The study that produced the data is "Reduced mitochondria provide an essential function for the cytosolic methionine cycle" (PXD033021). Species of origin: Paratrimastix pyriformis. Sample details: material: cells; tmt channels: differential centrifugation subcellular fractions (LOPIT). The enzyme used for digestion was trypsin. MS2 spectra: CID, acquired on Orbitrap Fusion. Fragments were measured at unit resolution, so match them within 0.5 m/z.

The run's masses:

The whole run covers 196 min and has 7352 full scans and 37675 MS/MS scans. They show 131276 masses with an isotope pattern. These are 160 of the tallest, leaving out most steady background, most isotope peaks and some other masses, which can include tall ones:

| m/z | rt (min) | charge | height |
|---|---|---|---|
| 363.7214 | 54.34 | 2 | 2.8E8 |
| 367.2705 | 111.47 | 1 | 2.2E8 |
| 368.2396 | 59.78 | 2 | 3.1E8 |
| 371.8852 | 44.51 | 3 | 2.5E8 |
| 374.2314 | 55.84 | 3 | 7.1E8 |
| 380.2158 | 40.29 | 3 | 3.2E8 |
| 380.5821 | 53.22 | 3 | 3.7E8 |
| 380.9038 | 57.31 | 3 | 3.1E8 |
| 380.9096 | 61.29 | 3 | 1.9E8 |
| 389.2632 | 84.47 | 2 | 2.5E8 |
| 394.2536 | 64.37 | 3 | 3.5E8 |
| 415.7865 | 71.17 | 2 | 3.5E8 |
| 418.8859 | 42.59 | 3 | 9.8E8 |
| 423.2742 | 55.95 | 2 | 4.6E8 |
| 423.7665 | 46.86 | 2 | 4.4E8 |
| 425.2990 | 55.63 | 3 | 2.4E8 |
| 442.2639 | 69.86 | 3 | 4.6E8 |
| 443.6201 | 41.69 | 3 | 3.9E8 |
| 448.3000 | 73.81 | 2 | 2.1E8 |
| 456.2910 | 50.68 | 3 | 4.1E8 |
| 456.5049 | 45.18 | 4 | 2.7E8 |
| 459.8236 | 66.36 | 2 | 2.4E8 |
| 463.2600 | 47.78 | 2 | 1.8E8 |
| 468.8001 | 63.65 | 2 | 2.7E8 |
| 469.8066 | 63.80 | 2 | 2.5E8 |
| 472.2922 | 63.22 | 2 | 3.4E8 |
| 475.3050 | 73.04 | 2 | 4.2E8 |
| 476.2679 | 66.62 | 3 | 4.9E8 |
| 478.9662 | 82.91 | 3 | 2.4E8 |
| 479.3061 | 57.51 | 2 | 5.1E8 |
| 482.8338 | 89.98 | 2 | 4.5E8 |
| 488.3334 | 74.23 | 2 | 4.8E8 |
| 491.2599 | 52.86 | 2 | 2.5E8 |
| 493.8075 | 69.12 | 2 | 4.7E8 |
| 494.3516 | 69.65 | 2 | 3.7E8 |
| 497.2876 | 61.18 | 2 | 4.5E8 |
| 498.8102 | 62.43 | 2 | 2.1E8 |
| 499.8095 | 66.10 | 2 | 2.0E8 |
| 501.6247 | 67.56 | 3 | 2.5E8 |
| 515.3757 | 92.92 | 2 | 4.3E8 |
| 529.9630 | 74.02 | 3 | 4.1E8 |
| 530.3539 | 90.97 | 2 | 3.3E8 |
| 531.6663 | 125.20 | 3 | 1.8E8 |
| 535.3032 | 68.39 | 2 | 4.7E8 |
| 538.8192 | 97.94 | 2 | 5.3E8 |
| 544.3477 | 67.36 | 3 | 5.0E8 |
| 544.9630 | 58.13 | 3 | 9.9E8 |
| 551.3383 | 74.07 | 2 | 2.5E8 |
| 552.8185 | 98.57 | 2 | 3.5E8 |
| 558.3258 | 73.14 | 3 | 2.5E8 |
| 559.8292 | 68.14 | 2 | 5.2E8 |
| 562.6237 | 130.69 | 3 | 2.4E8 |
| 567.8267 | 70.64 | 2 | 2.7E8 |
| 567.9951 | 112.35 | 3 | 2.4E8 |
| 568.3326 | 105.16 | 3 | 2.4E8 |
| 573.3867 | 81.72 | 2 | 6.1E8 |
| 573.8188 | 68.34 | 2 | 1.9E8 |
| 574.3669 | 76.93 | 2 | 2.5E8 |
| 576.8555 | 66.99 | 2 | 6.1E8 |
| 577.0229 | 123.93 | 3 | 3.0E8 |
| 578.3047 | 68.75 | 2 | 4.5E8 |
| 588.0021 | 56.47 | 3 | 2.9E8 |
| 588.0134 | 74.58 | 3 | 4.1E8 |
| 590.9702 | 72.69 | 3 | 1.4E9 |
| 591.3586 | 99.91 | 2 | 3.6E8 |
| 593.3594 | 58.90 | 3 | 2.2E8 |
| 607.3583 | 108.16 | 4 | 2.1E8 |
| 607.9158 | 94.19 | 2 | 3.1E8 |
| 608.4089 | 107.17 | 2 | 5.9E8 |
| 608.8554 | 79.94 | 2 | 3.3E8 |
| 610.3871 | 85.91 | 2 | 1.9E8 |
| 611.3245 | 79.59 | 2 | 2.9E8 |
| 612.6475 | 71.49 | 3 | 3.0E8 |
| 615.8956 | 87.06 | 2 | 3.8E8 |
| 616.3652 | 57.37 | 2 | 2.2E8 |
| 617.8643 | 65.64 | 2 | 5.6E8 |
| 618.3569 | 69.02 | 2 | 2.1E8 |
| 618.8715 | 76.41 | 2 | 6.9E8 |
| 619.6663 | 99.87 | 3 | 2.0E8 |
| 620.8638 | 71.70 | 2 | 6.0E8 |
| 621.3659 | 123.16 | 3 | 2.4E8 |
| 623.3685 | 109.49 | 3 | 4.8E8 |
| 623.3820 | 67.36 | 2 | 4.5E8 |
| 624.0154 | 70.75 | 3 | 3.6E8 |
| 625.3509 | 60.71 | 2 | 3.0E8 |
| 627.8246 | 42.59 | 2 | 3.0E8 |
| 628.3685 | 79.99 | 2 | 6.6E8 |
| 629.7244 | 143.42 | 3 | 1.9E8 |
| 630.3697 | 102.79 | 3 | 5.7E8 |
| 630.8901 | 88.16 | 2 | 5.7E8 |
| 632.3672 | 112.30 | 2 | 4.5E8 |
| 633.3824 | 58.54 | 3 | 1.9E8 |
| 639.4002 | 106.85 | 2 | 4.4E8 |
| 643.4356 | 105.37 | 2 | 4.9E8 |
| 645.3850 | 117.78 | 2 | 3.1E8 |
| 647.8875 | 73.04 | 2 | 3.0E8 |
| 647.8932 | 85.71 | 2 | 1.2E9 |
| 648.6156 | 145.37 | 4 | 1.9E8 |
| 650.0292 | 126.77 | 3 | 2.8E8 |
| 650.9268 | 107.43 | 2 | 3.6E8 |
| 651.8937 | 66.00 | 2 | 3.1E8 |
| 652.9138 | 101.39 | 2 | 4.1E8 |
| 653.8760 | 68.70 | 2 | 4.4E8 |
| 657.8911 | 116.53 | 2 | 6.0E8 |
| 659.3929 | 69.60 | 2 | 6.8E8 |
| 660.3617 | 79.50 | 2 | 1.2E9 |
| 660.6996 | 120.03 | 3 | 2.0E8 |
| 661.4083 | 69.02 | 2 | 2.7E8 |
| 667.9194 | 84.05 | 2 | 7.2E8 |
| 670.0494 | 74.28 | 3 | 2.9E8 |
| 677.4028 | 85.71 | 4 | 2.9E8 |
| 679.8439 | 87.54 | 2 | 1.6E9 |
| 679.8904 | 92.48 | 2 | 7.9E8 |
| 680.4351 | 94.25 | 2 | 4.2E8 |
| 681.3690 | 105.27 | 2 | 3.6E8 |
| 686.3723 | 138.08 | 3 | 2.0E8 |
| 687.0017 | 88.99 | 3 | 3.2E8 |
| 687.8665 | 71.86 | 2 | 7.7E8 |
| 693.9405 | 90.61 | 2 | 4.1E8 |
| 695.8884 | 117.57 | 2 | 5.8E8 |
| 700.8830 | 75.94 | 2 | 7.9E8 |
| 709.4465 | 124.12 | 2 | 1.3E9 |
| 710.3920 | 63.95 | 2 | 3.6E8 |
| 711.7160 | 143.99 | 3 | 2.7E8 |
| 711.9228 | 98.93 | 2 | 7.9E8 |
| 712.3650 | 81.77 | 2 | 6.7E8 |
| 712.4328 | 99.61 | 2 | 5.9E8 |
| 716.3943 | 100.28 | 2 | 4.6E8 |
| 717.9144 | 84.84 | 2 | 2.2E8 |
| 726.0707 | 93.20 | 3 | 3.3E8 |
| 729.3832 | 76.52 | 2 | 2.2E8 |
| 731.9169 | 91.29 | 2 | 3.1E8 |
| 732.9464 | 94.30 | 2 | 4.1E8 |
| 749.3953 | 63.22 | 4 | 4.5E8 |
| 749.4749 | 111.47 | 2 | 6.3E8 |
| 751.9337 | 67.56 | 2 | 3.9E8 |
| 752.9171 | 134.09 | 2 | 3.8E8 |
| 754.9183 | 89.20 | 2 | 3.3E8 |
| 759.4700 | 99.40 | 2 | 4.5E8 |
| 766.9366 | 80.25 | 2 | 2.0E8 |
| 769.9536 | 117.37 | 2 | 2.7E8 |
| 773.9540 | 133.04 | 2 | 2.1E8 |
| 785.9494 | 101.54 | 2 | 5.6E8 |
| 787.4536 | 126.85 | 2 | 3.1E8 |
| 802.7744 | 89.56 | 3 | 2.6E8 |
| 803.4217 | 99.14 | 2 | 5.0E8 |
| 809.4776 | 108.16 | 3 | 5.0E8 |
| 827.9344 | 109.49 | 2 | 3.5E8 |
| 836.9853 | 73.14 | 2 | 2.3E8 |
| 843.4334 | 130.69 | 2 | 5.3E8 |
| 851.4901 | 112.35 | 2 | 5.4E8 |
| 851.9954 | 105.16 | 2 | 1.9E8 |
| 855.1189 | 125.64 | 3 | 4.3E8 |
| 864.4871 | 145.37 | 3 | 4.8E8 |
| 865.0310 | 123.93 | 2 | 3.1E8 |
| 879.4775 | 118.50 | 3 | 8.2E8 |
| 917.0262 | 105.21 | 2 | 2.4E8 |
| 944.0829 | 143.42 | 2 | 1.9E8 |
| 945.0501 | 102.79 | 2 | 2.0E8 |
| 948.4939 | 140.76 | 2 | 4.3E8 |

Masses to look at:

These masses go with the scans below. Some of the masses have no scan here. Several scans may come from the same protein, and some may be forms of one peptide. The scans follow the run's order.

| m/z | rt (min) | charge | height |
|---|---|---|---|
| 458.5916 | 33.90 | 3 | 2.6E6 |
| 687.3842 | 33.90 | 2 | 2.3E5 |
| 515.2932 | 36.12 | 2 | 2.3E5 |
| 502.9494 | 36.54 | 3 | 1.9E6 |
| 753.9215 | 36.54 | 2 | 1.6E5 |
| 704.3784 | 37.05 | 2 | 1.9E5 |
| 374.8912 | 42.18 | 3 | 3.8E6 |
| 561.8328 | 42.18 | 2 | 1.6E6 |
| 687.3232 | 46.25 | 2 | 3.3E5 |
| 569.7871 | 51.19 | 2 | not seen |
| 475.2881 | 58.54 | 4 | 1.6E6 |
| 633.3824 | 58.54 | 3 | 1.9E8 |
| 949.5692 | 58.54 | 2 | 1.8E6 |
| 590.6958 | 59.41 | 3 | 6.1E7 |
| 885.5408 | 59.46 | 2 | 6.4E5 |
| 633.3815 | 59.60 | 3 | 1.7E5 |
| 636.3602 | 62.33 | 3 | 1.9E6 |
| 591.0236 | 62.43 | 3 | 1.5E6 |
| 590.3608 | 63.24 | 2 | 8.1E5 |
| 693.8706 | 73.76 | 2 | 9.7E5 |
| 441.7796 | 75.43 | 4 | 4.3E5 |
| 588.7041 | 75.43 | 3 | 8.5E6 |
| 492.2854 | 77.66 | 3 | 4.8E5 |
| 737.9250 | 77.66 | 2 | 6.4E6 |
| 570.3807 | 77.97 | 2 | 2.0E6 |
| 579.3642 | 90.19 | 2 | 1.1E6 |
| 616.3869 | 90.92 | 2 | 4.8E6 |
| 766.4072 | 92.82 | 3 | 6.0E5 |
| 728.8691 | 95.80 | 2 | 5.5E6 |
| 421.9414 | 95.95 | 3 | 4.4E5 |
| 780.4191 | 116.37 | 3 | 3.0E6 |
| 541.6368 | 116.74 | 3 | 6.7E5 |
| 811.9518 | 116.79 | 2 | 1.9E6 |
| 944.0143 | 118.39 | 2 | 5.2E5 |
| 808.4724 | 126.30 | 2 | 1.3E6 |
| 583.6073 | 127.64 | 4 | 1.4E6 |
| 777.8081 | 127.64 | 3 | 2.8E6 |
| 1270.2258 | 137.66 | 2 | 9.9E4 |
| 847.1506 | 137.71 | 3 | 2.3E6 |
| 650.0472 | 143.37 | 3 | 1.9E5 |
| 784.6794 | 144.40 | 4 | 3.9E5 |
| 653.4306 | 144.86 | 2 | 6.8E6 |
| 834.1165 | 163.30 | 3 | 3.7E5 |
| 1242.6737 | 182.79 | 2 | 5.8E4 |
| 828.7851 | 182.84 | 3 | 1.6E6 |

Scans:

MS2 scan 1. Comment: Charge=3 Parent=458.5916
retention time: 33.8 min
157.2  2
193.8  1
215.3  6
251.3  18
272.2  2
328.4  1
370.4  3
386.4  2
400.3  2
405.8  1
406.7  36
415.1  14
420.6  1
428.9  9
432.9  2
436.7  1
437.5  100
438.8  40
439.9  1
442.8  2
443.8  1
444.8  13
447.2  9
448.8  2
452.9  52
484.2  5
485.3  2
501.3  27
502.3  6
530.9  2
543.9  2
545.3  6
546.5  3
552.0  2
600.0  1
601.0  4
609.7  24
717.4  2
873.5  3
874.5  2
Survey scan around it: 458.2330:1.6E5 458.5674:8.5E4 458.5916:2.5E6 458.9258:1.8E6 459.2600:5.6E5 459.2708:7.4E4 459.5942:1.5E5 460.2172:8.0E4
Assigned peaks:
251.3  b2^2
400.3  b5^2
437.5  y7^2
452.9  precursor-18^3
484.2  b2-17
485.3  b2-17 isotope
501.3  b2
502.3  b2 isotope
552.0  b7^2
873.5  y7
874.5  y7 isotope
Assignment: (tmt)-RDPSNFRPR (0.90)

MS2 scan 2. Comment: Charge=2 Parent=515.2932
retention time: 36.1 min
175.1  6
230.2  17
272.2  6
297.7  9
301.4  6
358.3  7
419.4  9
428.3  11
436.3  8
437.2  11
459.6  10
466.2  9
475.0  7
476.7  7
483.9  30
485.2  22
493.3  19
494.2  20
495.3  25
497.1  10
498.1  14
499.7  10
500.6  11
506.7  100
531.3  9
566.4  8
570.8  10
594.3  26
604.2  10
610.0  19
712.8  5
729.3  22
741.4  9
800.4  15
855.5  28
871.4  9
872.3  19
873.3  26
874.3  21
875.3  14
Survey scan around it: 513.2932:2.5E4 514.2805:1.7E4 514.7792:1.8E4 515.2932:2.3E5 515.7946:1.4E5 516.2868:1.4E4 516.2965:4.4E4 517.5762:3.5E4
Assigned peaks:
175.1  y1
272.2  y2-17
301.4  b1
358.3  b2
428.3  b6^2
436.3  y3
495.3  b3
506.7  precursor-18^2
566.4  a4
594.3  b4
729.3  y6
741.4  b5
855.5  b6
Assignment: (tmt)-AGHVFNR (0.98)

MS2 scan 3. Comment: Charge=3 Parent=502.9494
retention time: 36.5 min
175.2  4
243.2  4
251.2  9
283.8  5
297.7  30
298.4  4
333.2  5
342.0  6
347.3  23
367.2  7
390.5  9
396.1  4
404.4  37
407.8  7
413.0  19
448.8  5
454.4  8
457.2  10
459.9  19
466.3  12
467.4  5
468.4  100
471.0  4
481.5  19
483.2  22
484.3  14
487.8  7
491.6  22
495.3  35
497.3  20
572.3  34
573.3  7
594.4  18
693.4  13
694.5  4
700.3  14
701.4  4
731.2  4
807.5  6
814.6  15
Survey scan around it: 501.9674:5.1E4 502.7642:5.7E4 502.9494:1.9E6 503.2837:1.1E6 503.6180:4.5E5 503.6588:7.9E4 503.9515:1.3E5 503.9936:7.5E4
Assigned peaks:
175.2  y1
251.2  y4^2
297.7  b3^2
347.3  b4^2
367.2  b1
404.4  b5^2 or y3
407.8  y7^2
457.2  y8^2
466.3  b2
467.4  b2 isotope
468.4  b6^2
483.2  y4-18
497.3  precursor-18^3
572.3  y5
573.3  y5 isotope
594.4  b3
693.4  b4
694.5  b4 isotope
700.3  y6
701.4  y6 isotope
807.5  b5
814.6  y7
Assignment: (tmt)-HVQVNQAPTQR (0.99)

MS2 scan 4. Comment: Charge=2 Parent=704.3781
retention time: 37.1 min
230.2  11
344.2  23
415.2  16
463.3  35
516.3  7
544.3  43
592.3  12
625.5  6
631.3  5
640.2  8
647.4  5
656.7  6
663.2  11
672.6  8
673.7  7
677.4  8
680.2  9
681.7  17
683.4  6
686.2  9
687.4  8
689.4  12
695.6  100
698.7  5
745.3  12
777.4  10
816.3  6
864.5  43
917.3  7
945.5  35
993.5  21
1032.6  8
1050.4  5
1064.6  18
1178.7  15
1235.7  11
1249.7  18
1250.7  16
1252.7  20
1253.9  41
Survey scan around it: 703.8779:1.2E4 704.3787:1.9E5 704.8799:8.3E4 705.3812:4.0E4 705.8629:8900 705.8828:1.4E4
Assigned peaks:
344.2  b1
415.2  b2
463.3  y2
516.3  a3
544.3  b3
592.3  y3
631.3  b4
663.2  y4
695.6  precursor-18^2
745.3  b5
777.4  y5
816.3  b6
864.5  y6
945.5  b7
993.5  y7
1032.6  b8
1064.6  y8
Assignment: (tmt)-NAESNAESK(tmt) (0.99)

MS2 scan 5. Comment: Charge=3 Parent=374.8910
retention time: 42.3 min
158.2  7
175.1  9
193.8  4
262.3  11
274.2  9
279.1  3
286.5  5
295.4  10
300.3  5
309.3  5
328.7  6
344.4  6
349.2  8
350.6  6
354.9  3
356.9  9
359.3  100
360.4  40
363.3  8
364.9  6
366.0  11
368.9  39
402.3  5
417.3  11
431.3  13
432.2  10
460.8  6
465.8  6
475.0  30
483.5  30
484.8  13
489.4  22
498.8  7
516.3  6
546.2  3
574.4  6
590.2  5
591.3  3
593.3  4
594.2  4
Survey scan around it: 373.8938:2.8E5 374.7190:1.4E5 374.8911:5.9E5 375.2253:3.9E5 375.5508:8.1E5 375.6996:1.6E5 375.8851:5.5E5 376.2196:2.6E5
Assigned peaks:
158.2  y1-17
175.1  y1
262.3  y2
366.0  b5-18^2
368.9  precursor-18^3
431.3  b6^2
475.0  b7^2
489.4  y5
590.2  y6
Assignment: (tmt)-RFTGGISR (0.99)

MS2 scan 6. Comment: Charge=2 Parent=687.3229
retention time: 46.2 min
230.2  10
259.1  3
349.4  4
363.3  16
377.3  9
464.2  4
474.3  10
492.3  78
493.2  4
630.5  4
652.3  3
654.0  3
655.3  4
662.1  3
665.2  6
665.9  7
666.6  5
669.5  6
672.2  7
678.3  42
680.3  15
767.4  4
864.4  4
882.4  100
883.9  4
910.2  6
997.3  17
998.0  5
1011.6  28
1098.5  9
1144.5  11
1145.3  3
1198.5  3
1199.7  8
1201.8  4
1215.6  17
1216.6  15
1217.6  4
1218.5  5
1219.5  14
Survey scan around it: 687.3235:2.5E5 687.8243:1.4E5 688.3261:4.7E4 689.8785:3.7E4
Assigned peaks:
259.1  y2-17
349.4  a1
363.3  y3
377.3  b1
464.2  b2
474.3  y4-18
492.3  y4
493.2  y4 isotope
652.3  a4
678.3  precursor-18^2
680.3  b4
767.4  b5
864.4  b6-18
882.4  b6
910.2  y8
997.3  y9
1011.6  b7
1098.5  b8
1199.7  b9
Assignment: (tmt)-FSSESDESTR (0.99)

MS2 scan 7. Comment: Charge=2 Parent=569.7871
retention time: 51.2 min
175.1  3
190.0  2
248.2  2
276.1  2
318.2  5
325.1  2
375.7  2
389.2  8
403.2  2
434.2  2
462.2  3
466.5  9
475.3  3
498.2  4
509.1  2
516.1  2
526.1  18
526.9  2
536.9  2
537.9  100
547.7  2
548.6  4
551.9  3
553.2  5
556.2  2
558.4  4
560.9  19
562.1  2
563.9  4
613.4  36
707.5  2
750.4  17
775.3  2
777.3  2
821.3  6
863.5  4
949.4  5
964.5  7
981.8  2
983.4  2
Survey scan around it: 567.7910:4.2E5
Assigned peaks:
175.1  y1
190.0  b1
318.2  b2
375.7  y6^2
389.2  b3
403.2  y3
466.5  y8-18^2
475.3  y8^2
516.1  y4
526.1  b4
560.9  precursor-18^2
613.4  y5
750.4  y6
949.4  y8
964.5  b8
Assignment: (ac)-M(ox)QAHPLLDR (0.99)

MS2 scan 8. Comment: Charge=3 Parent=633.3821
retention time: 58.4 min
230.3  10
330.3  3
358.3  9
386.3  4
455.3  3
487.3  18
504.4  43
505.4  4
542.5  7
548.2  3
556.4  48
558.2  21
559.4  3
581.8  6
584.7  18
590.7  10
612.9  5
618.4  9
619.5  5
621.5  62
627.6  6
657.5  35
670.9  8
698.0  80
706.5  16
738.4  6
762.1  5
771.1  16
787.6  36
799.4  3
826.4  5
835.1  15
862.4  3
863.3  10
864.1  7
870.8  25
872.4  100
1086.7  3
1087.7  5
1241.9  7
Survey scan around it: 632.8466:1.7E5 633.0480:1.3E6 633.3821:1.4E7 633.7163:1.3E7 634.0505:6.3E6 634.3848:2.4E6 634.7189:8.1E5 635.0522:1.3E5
Assigned peaks:
330.3  a1
358.3  b1
487.3  b2
504.4  y2
505.4  y2 isotope
556.4  b6^2
584.7  b10^3
621.5  y7^2
627.6  precursor-18^3
657.5  b4
670.9  y8^2
698.0  b9^2
706.5  y9^2
762.1  y10-18^2
771.1  y10^2
787.6  y5
1241.9  y7
Assignment: (tmt)-QEAVPK(tmt)PADK(tmt)Q (0.99)

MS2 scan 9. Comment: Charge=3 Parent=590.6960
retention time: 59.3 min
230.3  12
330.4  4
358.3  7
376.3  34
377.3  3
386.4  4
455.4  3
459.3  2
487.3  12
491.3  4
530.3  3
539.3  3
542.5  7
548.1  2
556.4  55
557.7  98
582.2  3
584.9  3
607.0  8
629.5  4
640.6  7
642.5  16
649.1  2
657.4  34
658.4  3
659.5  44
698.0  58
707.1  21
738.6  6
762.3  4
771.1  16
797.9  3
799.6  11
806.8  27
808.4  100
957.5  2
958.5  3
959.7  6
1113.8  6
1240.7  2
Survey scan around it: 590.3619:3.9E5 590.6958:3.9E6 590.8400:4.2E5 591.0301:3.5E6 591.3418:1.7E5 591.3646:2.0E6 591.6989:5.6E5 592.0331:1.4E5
Against scan 8, this peptide measures about 128.06 Da lighter. The peaks in common include that scan's b2, b4, b6^2 and b9^2. Moved by the same mass, divided by the ion's charge: scan 8's y2 to 376.3 (y1 here), y5 to 659.5 (y4 here), y7 to 1113.8 (y6 here), y7^2 to 557.7 (y6^2 here), y8^2 to 607.0 (y7^2 here).
Assigned peaks:
376.3  y1
377.3  y1 isotope
459.3  a2
487.3  b2
491.3  y2
530.3  a3
556.4  b6^2
557.7  y6^2
584.9  precursor-18^3
607.0  y7^2
629.5  a4
640.6  b8^2
642.5  y8^2
657.4  b4
658.4  b4 isotope
659.5  y4
698.0  b9^2
707.1  y9^2
1113.8  y6
Assignment: (tmt)-QEAVPK(tmt)PADK(tmt) (0.99)

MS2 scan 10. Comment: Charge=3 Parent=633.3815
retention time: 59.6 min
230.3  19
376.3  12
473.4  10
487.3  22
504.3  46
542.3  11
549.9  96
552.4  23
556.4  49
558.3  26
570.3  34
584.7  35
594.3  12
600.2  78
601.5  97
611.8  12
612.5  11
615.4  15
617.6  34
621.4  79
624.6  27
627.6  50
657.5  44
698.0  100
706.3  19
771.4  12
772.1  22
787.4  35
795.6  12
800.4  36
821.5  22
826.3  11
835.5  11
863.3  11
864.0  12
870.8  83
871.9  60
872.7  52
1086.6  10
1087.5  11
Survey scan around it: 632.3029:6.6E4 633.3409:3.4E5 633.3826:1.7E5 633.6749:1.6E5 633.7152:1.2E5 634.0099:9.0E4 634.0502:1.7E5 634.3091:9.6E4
The same precursor as scan 8. The peaks in common include scan 8's b6^2, b9^2, b10^3, y2, y5, y7^2, y9^2 and y10^2.
Assigned peaks:
487.3  b2
504.3  y2
556.4  b6^2
558.3  b3
584.7  b10^3
612.5  y7-18^2
621.4  y7^2
627.6  precursor-18^3
657.5  b4
698.0  b9^2
706.3  y9^2
771.4  y10^2
787.4  y5
Assignment: (tmt)-QEAVPK(tmt)PADK(tmt)Q (0.99)

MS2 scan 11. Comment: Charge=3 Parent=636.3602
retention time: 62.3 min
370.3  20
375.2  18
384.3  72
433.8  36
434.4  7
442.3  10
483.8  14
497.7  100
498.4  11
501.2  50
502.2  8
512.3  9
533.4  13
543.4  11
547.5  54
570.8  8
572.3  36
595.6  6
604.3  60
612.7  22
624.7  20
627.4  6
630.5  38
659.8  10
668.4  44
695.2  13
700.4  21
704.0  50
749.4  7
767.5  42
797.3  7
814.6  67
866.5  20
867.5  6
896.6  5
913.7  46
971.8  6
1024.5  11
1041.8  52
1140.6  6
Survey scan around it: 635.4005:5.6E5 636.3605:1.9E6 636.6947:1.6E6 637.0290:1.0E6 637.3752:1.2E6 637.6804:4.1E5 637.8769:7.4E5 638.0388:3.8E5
Compared with scan 3, this peptide measures about 400.23 Da heavier. The peaks in common include that scan's y5, y6 and y7. Moved by the same mass, divided by the ion's charge: scan 3's b1 to 767.5 (b5 here), b2 to 866.5 (b6 here), b3^2 to 497.7 (b7^2 here), b4^2 to 547.5 (b8^2 here), b6^2 to 668.4 (b10^2 here).
Assigned peaks:
384.3  b5^2
433.8  b6^2
497.7  b7^2
501.2  y4
502.2  y4 isotope
512.3  y9-18^2
543.4  b3
547.5  b8^2
570.8  y10^2
572.3  y5
595.6  b9-18^2
604.3  b9^2
659.8  b10-18^2 or b10-17^2
668.4  b10^2
700.4  y6
704.0  b11^2
749.4  b5-18
767.5  b5
797.3  y7-17
814.6  y7
866.5  b6
867.5  b6 isotope
896.6  y8-17
913.7  y8
1024.5  y9-17
1041.8  y9
1140.6  y10
Assignment: (tmt)-LTVSHVQVNQAPTQR (0.99)

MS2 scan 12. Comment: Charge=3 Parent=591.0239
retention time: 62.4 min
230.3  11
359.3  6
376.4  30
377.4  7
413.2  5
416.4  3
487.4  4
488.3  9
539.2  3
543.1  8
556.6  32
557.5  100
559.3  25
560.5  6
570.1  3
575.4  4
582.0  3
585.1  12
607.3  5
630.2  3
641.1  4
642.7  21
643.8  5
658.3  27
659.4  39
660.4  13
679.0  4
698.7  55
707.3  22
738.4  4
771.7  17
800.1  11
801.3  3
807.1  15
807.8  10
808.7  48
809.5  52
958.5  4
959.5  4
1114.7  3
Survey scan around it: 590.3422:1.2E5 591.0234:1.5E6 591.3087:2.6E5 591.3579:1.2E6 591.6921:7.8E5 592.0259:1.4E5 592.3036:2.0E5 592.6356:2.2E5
Relative to scan 9, this peptide measures about 0.98 Da heavier. The peaks in common include that scan's y1, y4, y6^2, y8^2 and y9^2.
Assigned peaks:
376.4  y1
377.4  y1 isotope
488.3  b2
557.5  y6^2
559.3  b3
585.1  precursor-18^3
641.1  b8^2
642.7  y8^2
658.3  b4
659.4  y4
660.4  y4 isotope
698.7  b9^2
707.3  y9^2
738.4  b5-17
Assignment: (tmt)-Q(deam)EAVPK(tmt)PADK(tmt) (0.98)

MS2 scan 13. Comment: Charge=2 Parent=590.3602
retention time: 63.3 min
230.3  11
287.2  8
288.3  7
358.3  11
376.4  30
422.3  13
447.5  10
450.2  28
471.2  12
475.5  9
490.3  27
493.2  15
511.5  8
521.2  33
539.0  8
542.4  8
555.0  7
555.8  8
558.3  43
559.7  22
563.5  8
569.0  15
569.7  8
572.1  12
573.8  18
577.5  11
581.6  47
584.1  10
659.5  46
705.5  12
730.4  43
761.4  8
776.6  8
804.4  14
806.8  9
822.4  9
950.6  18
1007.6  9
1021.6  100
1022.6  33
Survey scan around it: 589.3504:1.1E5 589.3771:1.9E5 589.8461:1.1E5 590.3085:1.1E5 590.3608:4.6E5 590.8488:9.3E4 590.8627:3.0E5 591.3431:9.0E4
Assigned peaks:
358.3  y1-18
376.4  y1
422.3  a2
450.2  b2
493.2  a3
521.2  b3
581.6  precursor-18^2
659.5  y4
705.5  b5
730.4  y5
804.4  b6
Assignment: (tmt)-YGAPSVK(tmt) (0.85)

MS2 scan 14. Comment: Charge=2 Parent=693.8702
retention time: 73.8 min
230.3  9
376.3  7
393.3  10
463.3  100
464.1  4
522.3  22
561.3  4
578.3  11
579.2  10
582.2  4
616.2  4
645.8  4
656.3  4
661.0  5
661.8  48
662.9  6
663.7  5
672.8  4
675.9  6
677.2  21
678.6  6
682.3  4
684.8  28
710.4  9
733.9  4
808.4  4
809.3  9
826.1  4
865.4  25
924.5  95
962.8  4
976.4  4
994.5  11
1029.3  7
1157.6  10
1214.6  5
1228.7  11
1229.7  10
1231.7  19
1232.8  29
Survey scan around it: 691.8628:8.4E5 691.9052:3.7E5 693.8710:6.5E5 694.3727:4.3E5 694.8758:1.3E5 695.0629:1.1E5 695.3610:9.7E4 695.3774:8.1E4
Assigned peaks:
376.3  y1
393.3  b1
463.3  y2
464.1  y2 isotope
522.3  b2
578.3  y3
677.2  y4
682.3  a4
684.8  precursor-18^2
710.4  b4
808.4  y5
809.3  b5
865.4  y6
924.5  b6
976.4  y7-18
994.5  y7
Assignment: (tmt)-YEGMVDSK(tmt) (0.99)

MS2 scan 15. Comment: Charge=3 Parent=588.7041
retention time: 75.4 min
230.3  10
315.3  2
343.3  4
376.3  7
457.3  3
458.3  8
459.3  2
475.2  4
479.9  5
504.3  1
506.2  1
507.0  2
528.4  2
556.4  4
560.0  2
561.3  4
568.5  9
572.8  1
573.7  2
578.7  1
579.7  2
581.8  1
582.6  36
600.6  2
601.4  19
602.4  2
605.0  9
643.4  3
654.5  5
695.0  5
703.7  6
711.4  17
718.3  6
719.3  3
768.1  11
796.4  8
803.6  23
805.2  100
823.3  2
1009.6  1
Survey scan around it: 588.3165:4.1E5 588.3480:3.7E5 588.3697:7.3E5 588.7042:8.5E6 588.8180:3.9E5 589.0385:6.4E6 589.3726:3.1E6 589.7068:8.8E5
Assigned peaks:
343.3  b1
376.3  y1
457.3  b2
479.9  y4^2
504.3  y2
556.4  b3
561.3  y5^2
582.6  b6^2
601.4  y3
602.4  y3 isotope
605.0  y6^2
643.4  b4
654.5  y7^2
695.0  b8^2
711.4  y8^2
Assignment: (tmt)-LNVSYK(tmt)PQK(tmt) (0.99)

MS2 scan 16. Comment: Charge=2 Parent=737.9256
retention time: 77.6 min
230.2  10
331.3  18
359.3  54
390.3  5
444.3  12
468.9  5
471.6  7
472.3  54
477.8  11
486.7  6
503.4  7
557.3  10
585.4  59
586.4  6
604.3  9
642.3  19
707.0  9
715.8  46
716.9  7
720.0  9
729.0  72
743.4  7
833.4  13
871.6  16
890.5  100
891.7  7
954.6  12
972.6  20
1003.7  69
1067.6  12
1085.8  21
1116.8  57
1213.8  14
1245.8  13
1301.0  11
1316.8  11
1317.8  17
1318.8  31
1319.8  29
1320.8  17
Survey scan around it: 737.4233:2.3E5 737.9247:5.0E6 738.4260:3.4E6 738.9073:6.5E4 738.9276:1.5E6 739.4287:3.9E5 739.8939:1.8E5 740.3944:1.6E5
Assigned peaks:
331.3  a1
359.3  b1
390.3  y3
444.3  a2
472.3  b2
503.4  y4
557.3  a3
585.4  b3
604.3  y5
642.3  b4
729.0  precursor-18^2
743.4  b5
833.4  y7
871.6  b6
890.5  y8
954.6  b7-18
972.6  b7
1003.7  y9
1067.6  b8-18
1085.8  b8
1116.8  y10
1213.8  b9
Assignment: (tmt)-ELIGTQTIQSR (0.99)

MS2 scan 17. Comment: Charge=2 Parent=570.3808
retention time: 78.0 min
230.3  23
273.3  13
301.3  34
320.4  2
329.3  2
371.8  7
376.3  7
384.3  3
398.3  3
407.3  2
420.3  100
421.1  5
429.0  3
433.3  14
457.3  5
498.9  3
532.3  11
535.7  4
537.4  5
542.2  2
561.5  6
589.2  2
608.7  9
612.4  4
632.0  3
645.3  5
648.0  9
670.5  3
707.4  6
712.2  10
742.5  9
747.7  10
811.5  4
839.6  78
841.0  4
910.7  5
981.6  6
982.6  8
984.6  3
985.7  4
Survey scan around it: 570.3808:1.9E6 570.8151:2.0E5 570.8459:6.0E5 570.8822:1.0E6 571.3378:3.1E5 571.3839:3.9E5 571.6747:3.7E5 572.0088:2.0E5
Assigned peaks:
273.3  a1
301.3  b1
371.8  y5^2
376.3  y1
398.3  b2
420.3  y6^2
433.3  y2
532.3  y3
561.5  precursor-18^2
608.7  b4
645.3  y4
707.4  b5
742.5  y5
839.6  y6
Assignment: (tmt)-APPLVGK(tmt) (0.99)

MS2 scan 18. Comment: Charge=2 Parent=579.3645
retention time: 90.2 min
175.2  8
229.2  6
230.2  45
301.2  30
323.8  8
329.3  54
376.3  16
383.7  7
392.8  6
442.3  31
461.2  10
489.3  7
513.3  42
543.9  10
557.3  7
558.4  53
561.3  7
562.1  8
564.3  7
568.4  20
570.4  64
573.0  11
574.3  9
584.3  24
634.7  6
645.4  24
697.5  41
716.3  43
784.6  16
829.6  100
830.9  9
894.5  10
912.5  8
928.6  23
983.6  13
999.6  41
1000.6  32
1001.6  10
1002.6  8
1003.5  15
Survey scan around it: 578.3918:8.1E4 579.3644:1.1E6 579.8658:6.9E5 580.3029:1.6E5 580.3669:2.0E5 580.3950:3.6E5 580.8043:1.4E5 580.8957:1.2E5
Assigned peaks:
175.2  y1
229.2  y2-17
301.2  a1
329.3  b1
442.3  b2
461.2  y4
513.3  b3
557.3  y5-17
570.4  precursor-18^2
574.3  y5
584.3  b4
645.4  y6
697.5  b5
716.3  y7
784.6  b6
829.6  y8
894.5  b7-18
912.5  b7
983.6  b8
Assignment: (tmt)-VLAALSQAR (0.99)

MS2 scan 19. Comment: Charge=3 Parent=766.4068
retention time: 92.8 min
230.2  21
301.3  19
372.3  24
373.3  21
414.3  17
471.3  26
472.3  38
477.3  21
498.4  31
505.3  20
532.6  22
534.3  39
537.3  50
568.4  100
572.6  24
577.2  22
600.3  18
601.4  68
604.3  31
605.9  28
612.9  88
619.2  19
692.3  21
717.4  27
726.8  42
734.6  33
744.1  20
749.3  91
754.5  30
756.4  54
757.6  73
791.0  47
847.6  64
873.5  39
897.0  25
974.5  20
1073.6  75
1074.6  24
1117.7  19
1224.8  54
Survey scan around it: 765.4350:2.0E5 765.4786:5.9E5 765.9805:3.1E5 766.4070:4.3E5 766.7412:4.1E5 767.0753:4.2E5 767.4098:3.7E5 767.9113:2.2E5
Assigned peaks:
372.3  y4-18
477.3  y5
534.3  y6
537.3  y13^2
572.6  b4 or y14^2
612.9  b12^2
692.3  y8
749.3  y9
756.4  b6
873.5  b19-18^2
1073.6  y13
1074.6  y13 isotope
1224.8  b12
Assignment: (tmt)-IDGGLAPAASAAPAGVGSAGSGASR (0.90)

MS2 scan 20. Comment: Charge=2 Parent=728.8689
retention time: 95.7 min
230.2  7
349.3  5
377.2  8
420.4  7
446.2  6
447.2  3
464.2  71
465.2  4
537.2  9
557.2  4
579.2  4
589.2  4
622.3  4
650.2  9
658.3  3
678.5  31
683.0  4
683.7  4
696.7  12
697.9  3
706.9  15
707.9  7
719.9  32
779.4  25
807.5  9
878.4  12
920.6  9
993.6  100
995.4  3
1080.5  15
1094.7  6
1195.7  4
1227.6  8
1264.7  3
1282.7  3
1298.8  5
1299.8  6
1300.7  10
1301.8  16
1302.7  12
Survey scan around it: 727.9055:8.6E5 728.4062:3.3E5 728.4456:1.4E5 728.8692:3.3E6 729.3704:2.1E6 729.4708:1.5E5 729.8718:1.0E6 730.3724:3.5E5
Assigned peaks:
349.3  a1
377.2  b1
446.2  y4-18
464.2  y4
465.2  y4 isotope
537.2  b2
579.2  y5
622.3  a3
650.2  b3
678.5  y6
719.9  precursor-18^2
779.4  b4
807.5  y7
878.4  b5
920.6  y8
993.6  b6
1080.5  y9
1094.7  b7
1195.7  b8
1264.7  b9-18
1282.7  b9
Assignment: (tmt)-FC(cam)IEVDTTSR (0.99)

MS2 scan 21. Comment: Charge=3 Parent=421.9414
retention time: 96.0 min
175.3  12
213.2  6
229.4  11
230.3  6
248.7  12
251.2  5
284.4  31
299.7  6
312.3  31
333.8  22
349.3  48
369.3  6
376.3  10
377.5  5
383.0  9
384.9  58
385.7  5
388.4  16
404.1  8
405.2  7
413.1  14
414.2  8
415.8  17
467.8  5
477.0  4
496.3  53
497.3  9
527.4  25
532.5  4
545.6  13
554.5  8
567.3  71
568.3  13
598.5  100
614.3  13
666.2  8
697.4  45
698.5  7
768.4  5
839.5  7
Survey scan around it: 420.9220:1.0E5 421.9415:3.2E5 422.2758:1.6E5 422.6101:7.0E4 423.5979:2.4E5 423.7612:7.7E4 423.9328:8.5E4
Assigned peaks:
175.3  y1
213.2  y3^2
248.7  y4^2
284.4  y5^2 or y8^3
312.3  y2
333.8  y6^2
349.3  b5^2
369.3  y7^2
384.9  b6^2
467.8  b8-18^2
477.0  b8^2
496.3  y4
497.3  y4 isotope
527.4  b3
545.6  b9^2
567.3  y5
568.3  y5 isotope
598.5  b4
666.2  y6
697.4  b5
698.5  b5 isotope
768.4  b6
839.5  b7
Assignment: (tmt)-LALAVAALHR (0.99)

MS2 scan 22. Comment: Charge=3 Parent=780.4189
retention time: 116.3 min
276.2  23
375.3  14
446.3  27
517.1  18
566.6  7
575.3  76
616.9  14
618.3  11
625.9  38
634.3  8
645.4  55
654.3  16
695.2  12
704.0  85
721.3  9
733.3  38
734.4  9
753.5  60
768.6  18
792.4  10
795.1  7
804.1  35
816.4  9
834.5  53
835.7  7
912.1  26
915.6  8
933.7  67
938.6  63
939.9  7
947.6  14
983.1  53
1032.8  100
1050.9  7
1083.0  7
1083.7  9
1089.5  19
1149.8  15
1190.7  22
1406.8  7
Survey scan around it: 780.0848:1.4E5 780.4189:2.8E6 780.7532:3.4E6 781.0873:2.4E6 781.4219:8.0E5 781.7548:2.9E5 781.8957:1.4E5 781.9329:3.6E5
Assigned peaks:
276.2  y2
375.3  y3
446.3  y4
517.1  y5 or y10^2
575.3  b10^2
616.9  b11-18^2
618.3  y6
625.9  b11^2
634.3  b4
645.4  y13^2
654.3  b12^2
695.2  b13-18^2
704.0  b13^2
721.3  b5
733.3  y7
734.4  y7 isotope
753.5  b14^2
792.4  b6
795.1  b15-18^2
804.1  b15^2
816.4  y8-18
834.5  y8
835.7  y8 isotope
912.1  b17^2
915.6  y9-18
933.7  y9
938.6  b18-18^2
947.6  b18^2
983.1  b19^2
1032.8  b20^2 or y10
1083.0  b21^2
1089.5  y11
1149.8  b10
1190.7  y12
1406.8  b13
Assignment: (tmt)-IGSFSAGSNVTGVVTDTAAVTR (0.99)

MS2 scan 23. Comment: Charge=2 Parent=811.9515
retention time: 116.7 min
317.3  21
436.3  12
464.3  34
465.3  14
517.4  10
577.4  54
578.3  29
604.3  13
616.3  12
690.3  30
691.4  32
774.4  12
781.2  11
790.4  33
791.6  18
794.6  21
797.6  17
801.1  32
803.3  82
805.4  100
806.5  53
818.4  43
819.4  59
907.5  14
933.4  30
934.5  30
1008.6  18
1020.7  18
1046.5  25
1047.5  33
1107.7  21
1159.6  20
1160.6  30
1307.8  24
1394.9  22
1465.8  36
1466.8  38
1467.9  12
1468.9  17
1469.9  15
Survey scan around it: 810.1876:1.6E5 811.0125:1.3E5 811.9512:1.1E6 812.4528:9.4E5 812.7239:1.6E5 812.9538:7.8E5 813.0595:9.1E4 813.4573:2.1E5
Assigned peaks:
317.3  b1
436.3  a2
464.3  b2
465.3  b2 isotope
517.4  y5
577.4  b3
604.3  y6
690.3  b4
803.3  precursor-18^2
805.4  b5
806.5  b5 isotope
818.4  y8
933.4  y9
1046.5  y10
1159.6  y11
Assignment: (tmt)-SFLIDTLSSGPTR (0.99)

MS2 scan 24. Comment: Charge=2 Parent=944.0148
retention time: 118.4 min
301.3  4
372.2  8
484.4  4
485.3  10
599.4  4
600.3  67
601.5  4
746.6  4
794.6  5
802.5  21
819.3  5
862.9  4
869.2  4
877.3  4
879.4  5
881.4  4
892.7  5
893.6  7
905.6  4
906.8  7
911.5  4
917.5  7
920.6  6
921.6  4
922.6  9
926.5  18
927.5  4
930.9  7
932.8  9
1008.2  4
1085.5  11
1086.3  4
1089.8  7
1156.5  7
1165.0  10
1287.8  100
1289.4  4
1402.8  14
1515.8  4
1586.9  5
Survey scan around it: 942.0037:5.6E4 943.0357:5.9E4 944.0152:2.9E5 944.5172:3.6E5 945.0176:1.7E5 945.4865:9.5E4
Assigned peaks:
301.3  b1
372.2  b2
485.3  b3
600.3  b4
601.5  b4 isotope
802.5  y7
881.4  b7-18
917.5  y8
1085.5  b9
1089.8  y10
1287.8  y12
1402.8  y13
1515.8  y14
1586.9  y15
Assignment: (tmt)-AAIDPTTADLC(cam)VAALR (0.90)

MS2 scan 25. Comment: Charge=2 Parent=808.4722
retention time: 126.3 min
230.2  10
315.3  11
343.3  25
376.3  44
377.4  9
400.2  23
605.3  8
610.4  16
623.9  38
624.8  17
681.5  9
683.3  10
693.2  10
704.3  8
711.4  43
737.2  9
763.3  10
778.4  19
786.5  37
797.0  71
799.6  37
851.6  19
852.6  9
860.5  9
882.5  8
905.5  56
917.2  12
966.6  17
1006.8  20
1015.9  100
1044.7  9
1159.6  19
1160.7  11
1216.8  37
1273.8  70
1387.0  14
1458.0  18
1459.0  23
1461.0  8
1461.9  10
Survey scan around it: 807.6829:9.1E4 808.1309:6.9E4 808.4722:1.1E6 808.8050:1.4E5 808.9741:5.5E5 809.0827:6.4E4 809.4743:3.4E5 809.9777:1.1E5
Assigned peaks:
315.3  a1
343.3  b1
400.2  b2
610.4  b4
683.3  a5
711.4  b5
737.2  y7
799.6  precursor-18^2
851.6  a7
905.5  y9
966.6  b8
1006.8  y10
1216.8  y12
1273.8  y13
Assignment: (tmt)-LGPLTPASFGTLGR (0.90)

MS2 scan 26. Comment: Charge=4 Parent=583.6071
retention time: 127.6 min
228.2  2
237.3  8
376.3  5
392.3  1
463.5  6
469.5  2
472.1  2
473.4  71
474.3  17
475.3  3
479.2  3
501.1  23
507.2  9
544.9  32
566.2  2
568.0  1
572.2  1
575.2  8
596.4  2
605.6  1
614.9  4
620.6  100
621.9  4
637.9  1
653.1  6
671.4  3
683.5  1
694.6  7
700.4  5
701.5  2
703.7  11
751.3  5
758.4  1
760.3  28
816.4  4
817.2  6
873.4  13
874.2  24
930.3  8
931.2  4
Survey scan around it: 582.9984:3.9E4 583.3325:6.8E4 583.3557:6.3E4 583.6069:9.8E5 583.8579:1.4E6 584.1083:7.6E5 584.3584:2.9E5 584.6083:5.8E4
Assigned peaks:
237.3  y2^2
376.3  y1
473.4  y2
474.3  y2 isotope
653.1  b7^2
694.6  b8-18^2
700.4  y4
701.5  y4 isotope
703.7  b8^2
760.3  b9^2
873.4  b11^2 or y13^2
930.3  b12^2
Assignment: (tmt)-K(tmt)C(cam)PFEAITIINLPK(tmt) (0.99)

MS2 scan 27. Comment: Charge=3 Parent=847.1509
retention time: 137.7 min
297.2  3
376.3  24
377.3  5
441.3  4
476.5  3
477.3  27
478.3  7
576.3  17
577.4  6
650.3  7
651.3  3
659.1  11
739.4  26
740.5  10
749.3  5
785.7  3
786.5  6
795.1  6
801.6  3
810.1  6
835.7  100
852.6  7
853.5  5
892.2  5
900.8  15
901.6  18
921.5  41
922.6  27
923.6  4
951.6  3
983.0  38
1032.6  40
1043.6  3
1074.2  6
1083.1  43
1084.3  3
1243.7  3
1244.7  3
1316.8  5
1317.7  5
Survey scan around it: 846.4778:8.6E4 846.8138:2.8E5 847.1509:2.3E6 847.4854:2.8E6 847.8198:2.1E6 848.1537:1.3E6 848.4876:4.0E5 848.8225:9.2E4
Assigned peaks:
376.3  y1
377.3  y1 isotope
477.3  y2
478.3  y2 isotope
576.3  y3
577.4  y3 isotope
659.1  b10^2
739.4  y4
740.5  y4 isotope
795.1  b14^2
810.1  y14^2
835.7  b15-18^2
852.6  y5
892.2  b16-18^2
900.8  b16^2 or y16-18^2
921.5  b6
922.6  b6 isotope
951.6  y6
983.0  b17^2
1032.6  y18^2 or b18^2
1316.8  b10
Assignment: (tmt)-VFMNTVPAQVGGGTVLYVTK(tmt) (0.90)

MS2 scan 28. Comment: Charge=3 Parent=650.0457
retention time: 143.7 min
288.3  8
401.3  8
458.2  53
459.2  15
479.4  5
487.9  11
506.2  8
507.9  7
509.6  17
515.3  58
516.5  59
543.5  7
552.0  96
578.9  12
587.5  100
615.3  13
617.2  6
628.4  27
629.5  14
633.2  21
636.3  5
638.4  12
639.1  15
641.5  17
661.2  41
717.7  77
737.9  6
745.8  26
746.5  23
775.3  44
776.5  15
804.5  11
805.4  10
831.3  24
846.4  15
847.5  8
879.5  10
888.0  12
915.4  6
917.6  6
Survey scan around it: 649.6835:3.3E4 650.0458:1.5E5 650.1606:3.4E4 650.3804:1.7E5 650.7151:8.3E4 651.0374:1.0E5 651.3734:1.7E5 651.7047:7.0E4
Assigned peaks:
401.3  y3
458.2  y4
487.9  y10^2
506.2  b2
515.3  y5
516.5  y11^2 or b8^2
552.0  b9^2
587.5  b10^2
628.4  y6
629.5  y6 isotope
661.2  b11^2
717.7  b12^2
745.8  b13^2
775.3  y7
804.5  b5
831.3  b15^2
846.4  y8
847.5  y8 isotope
Assignment: (tmt)-YISPNLGGAAFIGGIIR (0.99)

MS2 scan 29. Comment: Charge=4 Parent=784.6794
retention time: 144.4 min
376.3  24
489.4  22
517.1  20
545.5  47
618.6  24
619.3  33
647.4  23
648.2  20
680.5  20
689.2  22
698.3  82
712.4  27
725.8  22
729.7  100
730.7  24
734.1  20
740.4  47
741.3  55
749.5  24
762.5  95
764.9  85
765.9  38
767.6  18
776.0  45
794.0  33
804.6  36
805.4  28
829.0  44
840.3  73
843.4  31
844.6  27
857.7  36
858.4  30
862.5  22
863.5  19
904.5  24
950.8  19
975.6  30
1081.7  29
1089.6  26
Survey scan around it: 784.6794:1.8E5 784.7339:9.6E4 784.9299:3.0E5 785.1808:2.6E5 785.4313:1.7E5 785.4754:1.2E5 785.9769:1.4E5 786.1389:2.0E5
Assigned peaks: none made
Assignment: no reliable match

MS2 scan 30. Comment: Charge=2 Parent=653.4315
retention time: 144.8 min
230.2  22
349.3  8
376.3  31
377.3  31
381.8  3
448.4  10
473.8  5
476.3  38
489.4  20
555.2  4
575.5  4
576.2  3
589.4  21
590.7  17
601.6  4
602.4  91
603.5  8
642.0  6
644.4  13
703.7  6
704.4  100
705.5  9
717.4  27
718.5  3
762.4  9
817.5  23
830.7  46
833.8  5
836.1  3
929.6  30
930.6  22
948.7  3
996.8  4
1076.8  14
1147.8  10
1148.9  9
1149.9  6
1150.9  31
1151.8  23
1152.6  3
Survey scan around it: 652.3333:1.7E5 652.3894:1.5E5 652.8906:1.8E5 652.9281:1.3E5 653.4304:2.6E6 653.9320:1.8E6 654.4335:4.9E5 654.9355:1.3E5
Assigned peaks:
349.3  a1
376.3  y1
377.3  b1
448.4  a2
476.3  b2
489.4  y2
589.4  b3
602.4  y3
603.5  y3 isotope
644.4  precursor-18^2
704.4  b4
705.5  b4 isotope
717.4  y4
718.5  y4 isotope
817.5  b5
830.7  y5
929.6  y6
930.6  b6
Assignment: (tmt)-FVLDLLK(tmt) (0.99)

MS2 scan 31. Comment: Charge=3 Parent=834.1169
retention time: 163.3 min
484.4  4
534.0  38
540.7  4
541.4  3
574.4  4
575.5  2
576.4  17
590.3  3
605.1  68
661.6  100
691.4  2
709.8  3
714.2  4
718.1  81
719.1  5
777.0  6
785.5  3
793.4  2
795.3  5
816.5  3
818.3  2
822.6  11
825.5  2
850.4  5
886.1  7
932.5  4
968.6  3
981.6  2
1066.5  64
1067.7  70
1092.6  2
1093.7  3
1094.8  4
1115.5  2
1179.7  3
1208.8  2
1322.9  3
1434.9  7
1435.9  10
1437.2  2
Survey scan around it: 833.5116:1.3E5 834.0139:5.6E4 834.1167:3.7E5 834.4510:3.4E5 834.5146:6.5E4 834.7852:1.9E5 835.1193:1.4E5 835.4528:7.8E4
Assigned peaks:
534.0  y10^2
576.4  b8^2
590.3  y11^2
605.1  b9^2
661.6  b10^2
718.1  b11^2
1066.5  y10
1179.7  y11
1208.8  b9
1434.9  b11
Assignment: (tmt)-TTFIQM(ox)LAGLLPPDEGAEVPR (0.60)

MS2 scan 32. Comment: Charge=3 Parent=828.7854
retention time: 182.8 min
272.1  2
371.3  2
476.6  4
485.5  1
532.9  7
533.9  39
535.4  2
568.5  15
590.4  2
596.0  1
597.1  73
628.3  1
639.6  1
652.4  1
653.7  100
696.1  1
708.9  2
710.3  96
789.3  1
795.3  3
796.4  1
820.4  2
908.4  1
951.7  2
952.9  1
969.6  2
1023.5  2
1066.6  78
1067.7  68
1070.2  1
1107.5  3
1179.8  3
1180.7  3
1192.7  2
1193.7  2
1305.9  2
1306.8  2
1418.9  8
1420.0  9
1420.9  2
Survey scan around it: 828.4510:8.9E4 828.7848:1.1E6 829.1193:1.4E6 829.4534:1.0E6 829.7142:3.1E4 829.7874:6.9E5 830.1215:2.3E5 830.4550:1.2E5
Assigned peaks:
272.1  y2
533.9  y10^2
568.5  b8^2
590.4  y11^2
597.1  b9^2
653.7  b10^2
710.3  b11^2
951.7  b6
969.6  y9
1066.6  y10
1107.5  b19^2
1179.8  y11
1180.7  y11 isotope
1305.9  b10
1306.8  b10 isotope
1418.9  b11
Assignment: (tmt)-TTFIQMLAGLLPPDEGAEVPR (0.99)

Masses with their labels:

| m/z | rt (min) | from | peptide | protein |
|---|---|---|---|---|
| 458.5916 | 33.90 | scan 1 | (tmt)-RDPSNFRPR | ATP-binding cassette sub-family E member 1 (A0ABQ8U5P2) |
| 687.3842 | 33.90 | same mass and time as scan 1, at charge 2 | (tmt)-RDPSNFRPR | ATP-binding cassette sub-family E member 1 (A0ABQ8U5P2) |
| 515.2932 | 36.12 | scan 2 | (tmt)-AGHVFNR | Cysteine desulfurase (A0ABQ8UIG4) |
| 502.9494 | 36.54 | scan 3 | (tmt)-HVQVNQAPTQR | 60S ribosomal protein L17 (A0ABQ8UDM6) |
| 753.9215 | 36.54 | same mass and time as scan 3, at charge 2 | (tmt)-HVQVNQAPTQR | 60S ribosomal protein L17 (A0ABQ8UDM6) |
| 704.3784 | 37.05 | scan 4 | (tmt)-NAESNAESK(tmt) | 60S ribosomal protein L17 (A0ABQ8UDM6) |
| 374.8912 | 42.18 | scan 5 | (tmt)-RFTGGISR | 60S ribosomal protein L17 (A0ABQ8UDM6) |
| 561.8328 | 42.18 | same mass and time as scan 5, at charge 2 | (tmt)-RFTGGISR | 60S ribosomal protein L17 (A0ABQ8UDM6) |
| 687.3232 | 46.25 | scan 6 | (tmt)-FSSESDESTR | 1-alkyl-2-acetylglycerophosphocholine esterase (A0ABQ8UPR0) |
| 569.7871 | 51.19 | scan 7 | (ac)-M(ox)QAHPLLDR | Cysteine desulfurase (A0ABQ8UIG4) |
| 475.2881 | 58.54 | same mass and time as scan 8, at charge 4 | (tmt)-QEAVPK(tmt)PADK(tmt)Q | 60S ribosomal protein L17 (A0ABQ8UDM6) |
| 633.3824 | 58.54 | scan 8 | (tmt)-QEAVPK(tmt)PADK(tmt)Q | 60S ribosomal protein L17 (A0ABQ8UDM6) |
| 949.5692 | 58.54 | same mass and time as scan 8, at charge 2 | (tmt)-QEAVPK(tmt)PADK(tmt)Q | 60S ribosomal protein L17 (A0ABQ8UDM6) |
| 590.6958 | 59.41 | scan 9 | (tmt)-QEAVPK(tmt)PADK(tmt) | 60S ribosomal protein L17 (A0ABQ8UDM6) |
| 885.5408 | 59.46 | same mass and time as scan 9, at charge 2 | (tmt)-QEAVPK(tmt)PADK(tmt) | 60S ribosomal protein L17 (A0ABQ8UDM6) |
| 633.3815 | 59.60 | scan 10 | (tmt)-QEAVPK(tmt)PADK(tmt)Q | 60S ribosomal protein L17 (A0ABQ8UDM6) |
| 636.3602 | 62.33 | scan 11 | (tmt)-LTVSHVQVNQAPTQR | 60S ribosomal protein L17 (A0ABQ8UDM6) |
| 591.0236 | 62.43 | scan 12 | (tmt)-Q(deam)EAVPK(tmt)PADK(tmt) | 60S ribosomal protein L17 (A0ABQ8UDM6) |
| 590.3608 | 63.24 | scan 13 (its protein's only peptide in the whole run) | (tmt)-YGAPSVK(tmt) | CUB domain-containing protein (A0ABQ8UNM4) (rests on one peptide) |
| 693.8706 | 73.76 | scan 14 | (tmt)-YEGMVDSK(tmt) | 60S ribosomal protein L17 (A0ABQ8UDM6) |
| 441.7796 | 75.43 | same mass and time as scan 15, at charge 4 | (tmt)-LNVSYK(tmt)PQK(tmt) | ATP-binding cassette sub-family E member 1 (A0ABQ8U5P2) |
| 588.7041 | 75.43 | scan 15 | (tmt)-LNVSYK(tmt)PQK(tmt) | ATP-binding cassette sub-family E member 1 (A0ABQ8U5P2) |
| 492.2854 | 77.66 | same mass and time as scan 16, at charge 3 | (tmt)-ELIGTQTIQSR | Cysteine desulfurase (A0ABQ8UIG4) |
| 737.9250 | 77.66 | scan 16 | (tmt)-ELIGTQTIQSR | Cysteine desulfurase (A0ABQ8UIG4) |
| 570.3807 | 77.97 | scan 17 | (tmt)-APPLVGK(tmt) | 1-alkyl-2-acetylglycerophosphocholine esterase (A0ABQ8UPR0) |
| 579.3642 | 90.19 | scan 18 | (tmt)-VLAALSQAR | Neuroblastoma-amplified sequence (A0ABQ8UM75) |
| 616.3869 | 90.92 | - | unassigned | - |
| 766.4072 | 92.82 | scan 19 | (tmt)-IDGGLAPAASAAPAGVGSAGSGASR | Neuroblastoma-amplified sequence (A0ABQ8UM75) |
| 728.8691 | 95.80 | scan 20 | (tmt)-FC(cam)IEVDTTSR | ATP-binding cassette sub-family E member 1 (A0ABQ8U5P2) |
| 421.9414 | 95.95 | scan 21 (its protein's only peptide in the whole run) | (tmt)-LALAVAALHR | Phosphatidylinositol 3 (A0ABQ8UB30) (rests on one peptide) |
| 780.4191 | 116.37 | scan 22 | (tmt)-IGSFSAGSNVTGVVTDTAAVTR | Cysteine desulfurase (A0ABQ8UIG4) |
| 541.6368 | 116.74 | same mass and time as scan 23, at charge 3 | (tmt)-SFLIDTLSSGPTR | 1-alkyl-2-acetylglycerophosphocholine esterase (A0ABQ8UPR0) |
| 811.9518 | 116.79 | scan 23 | (tmt)-SFLIDTLSSGPTR | 1-alkyl-2-acetylglycerophosphocholine esterase (A0ABQ8UPR0) |
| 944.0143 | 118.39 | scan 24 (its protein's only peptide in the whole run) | (tmt)-AAIDPTTADLC(cam)VAALR | TAR RNA loop binding protein (A0ABQ8UJA2) (rests on one peptide) |
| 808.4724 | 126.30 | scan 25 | (tmt)-LGPLTPASFGTLGR | Neuroblastoma-amplified sequence (A0ABQ8UM75) |
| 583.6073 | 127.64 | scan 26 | (tmt)-K(tmt)C(cam)PFEAITIINLPK(tmt) | ATP-binding cassette sub-family E member 1 (A0ABQ8U5P2) |
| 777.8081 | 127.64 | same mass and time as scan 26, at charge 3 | (tmt)-K(tmt)C(cam)PFEAITIINLPK(tmt) | ATP-binding cassette sub-family E member 1 (A0ABQ8U5P2) |
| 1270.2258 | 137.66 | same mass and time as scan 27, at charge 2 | (tmt)-VFMNTVPAQVGGGTVLYVTK(tmt) | Cysteine desulfurase (A0ABQ8UIG4) |
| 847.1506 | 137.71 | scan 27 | (tmt)-VFMNTVPAQVGGGTVLYVTK(tmt) | Cysteine desulfurase (A0ABQ8UIG4) |
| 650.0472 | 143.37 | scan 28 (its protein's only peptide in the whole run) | (tmt)-YISPNLGGAAFIGGIIR | Trafficking protein particle complex subunit (A0ABQ8URW5) (rests on one peptide) |
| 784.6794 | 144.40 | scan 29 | unassigned | - |
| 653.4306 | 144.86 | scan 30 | (tmt)-FVLDLLK(tmt) | 60S ribosomal protein L17 (A0ABQ8UDM6) |
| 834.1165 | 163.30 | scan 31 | (tmt)-TTFIQM(ox)LAGLLPPDEGAEVPR (uncertain) | ATP-binding cassette sub-family E member 1 (A0ABQ8U5P2), if the peptide is right |
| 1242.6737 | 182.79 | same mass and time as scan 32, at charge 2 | (tmt)-TTFIQMLAGLLPPDEGAEVPR | ATP-binding cassette sub-family E member 1 (A0ABQ8U5P2) |
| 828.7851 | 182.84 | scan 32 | (tmt)-TTFIQMLAGLLPPDEGAEVPR | ATP-binding cassette sub-family E member 1 (A0ABQ8U5P2) |

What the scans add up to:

- Scans 1, 15, 20, 26 and 32: 5 peptides of ATP-binding cassette sub-family E member 1 (PAPYR_11696, A0ABQ8U5P2). These scans cover residues 54-63, 81-94, 406-435 and 588-596 of its 621 residues. Scan 31 may belong here too.
- Scans 2, 7, 16, 22 and 27: 5 peptides of Cysteine desulfurase (PAPYR_6160, A0ABQ8UIG4). These scans cover residues 1-9, 206-227, 354-380 and 407-417 of its 590 residues.
- Scans 3, 4, 5, 8, 9, 10, 11, 12, 14 and 30: 8 peptides of 60S ribosomal protein L17 (PAPYR_9560, A0ABQ8UDM6). These scans cover residues 12-19, 68-75, 96-111, 118-132 and 160-170 of its 170 residues.
- Scans 6, 17 and 23: 3 peptides of 1-alkyl-2-acetylglycerophosphocholine esterase (PAPYR_4574, A0ABQ8UPR0). These scans cover residues 316-322, 520-529 and 667-679 of its 728 residues.
- Scans 18, 19 and 25: 3 peptides of Neuroblastoma-amplified sequence (PAPYR_3688, A0ABQ8UM75). These scans cover residues 669-677, 891-915 and 2419-2432 of its 3204 residues.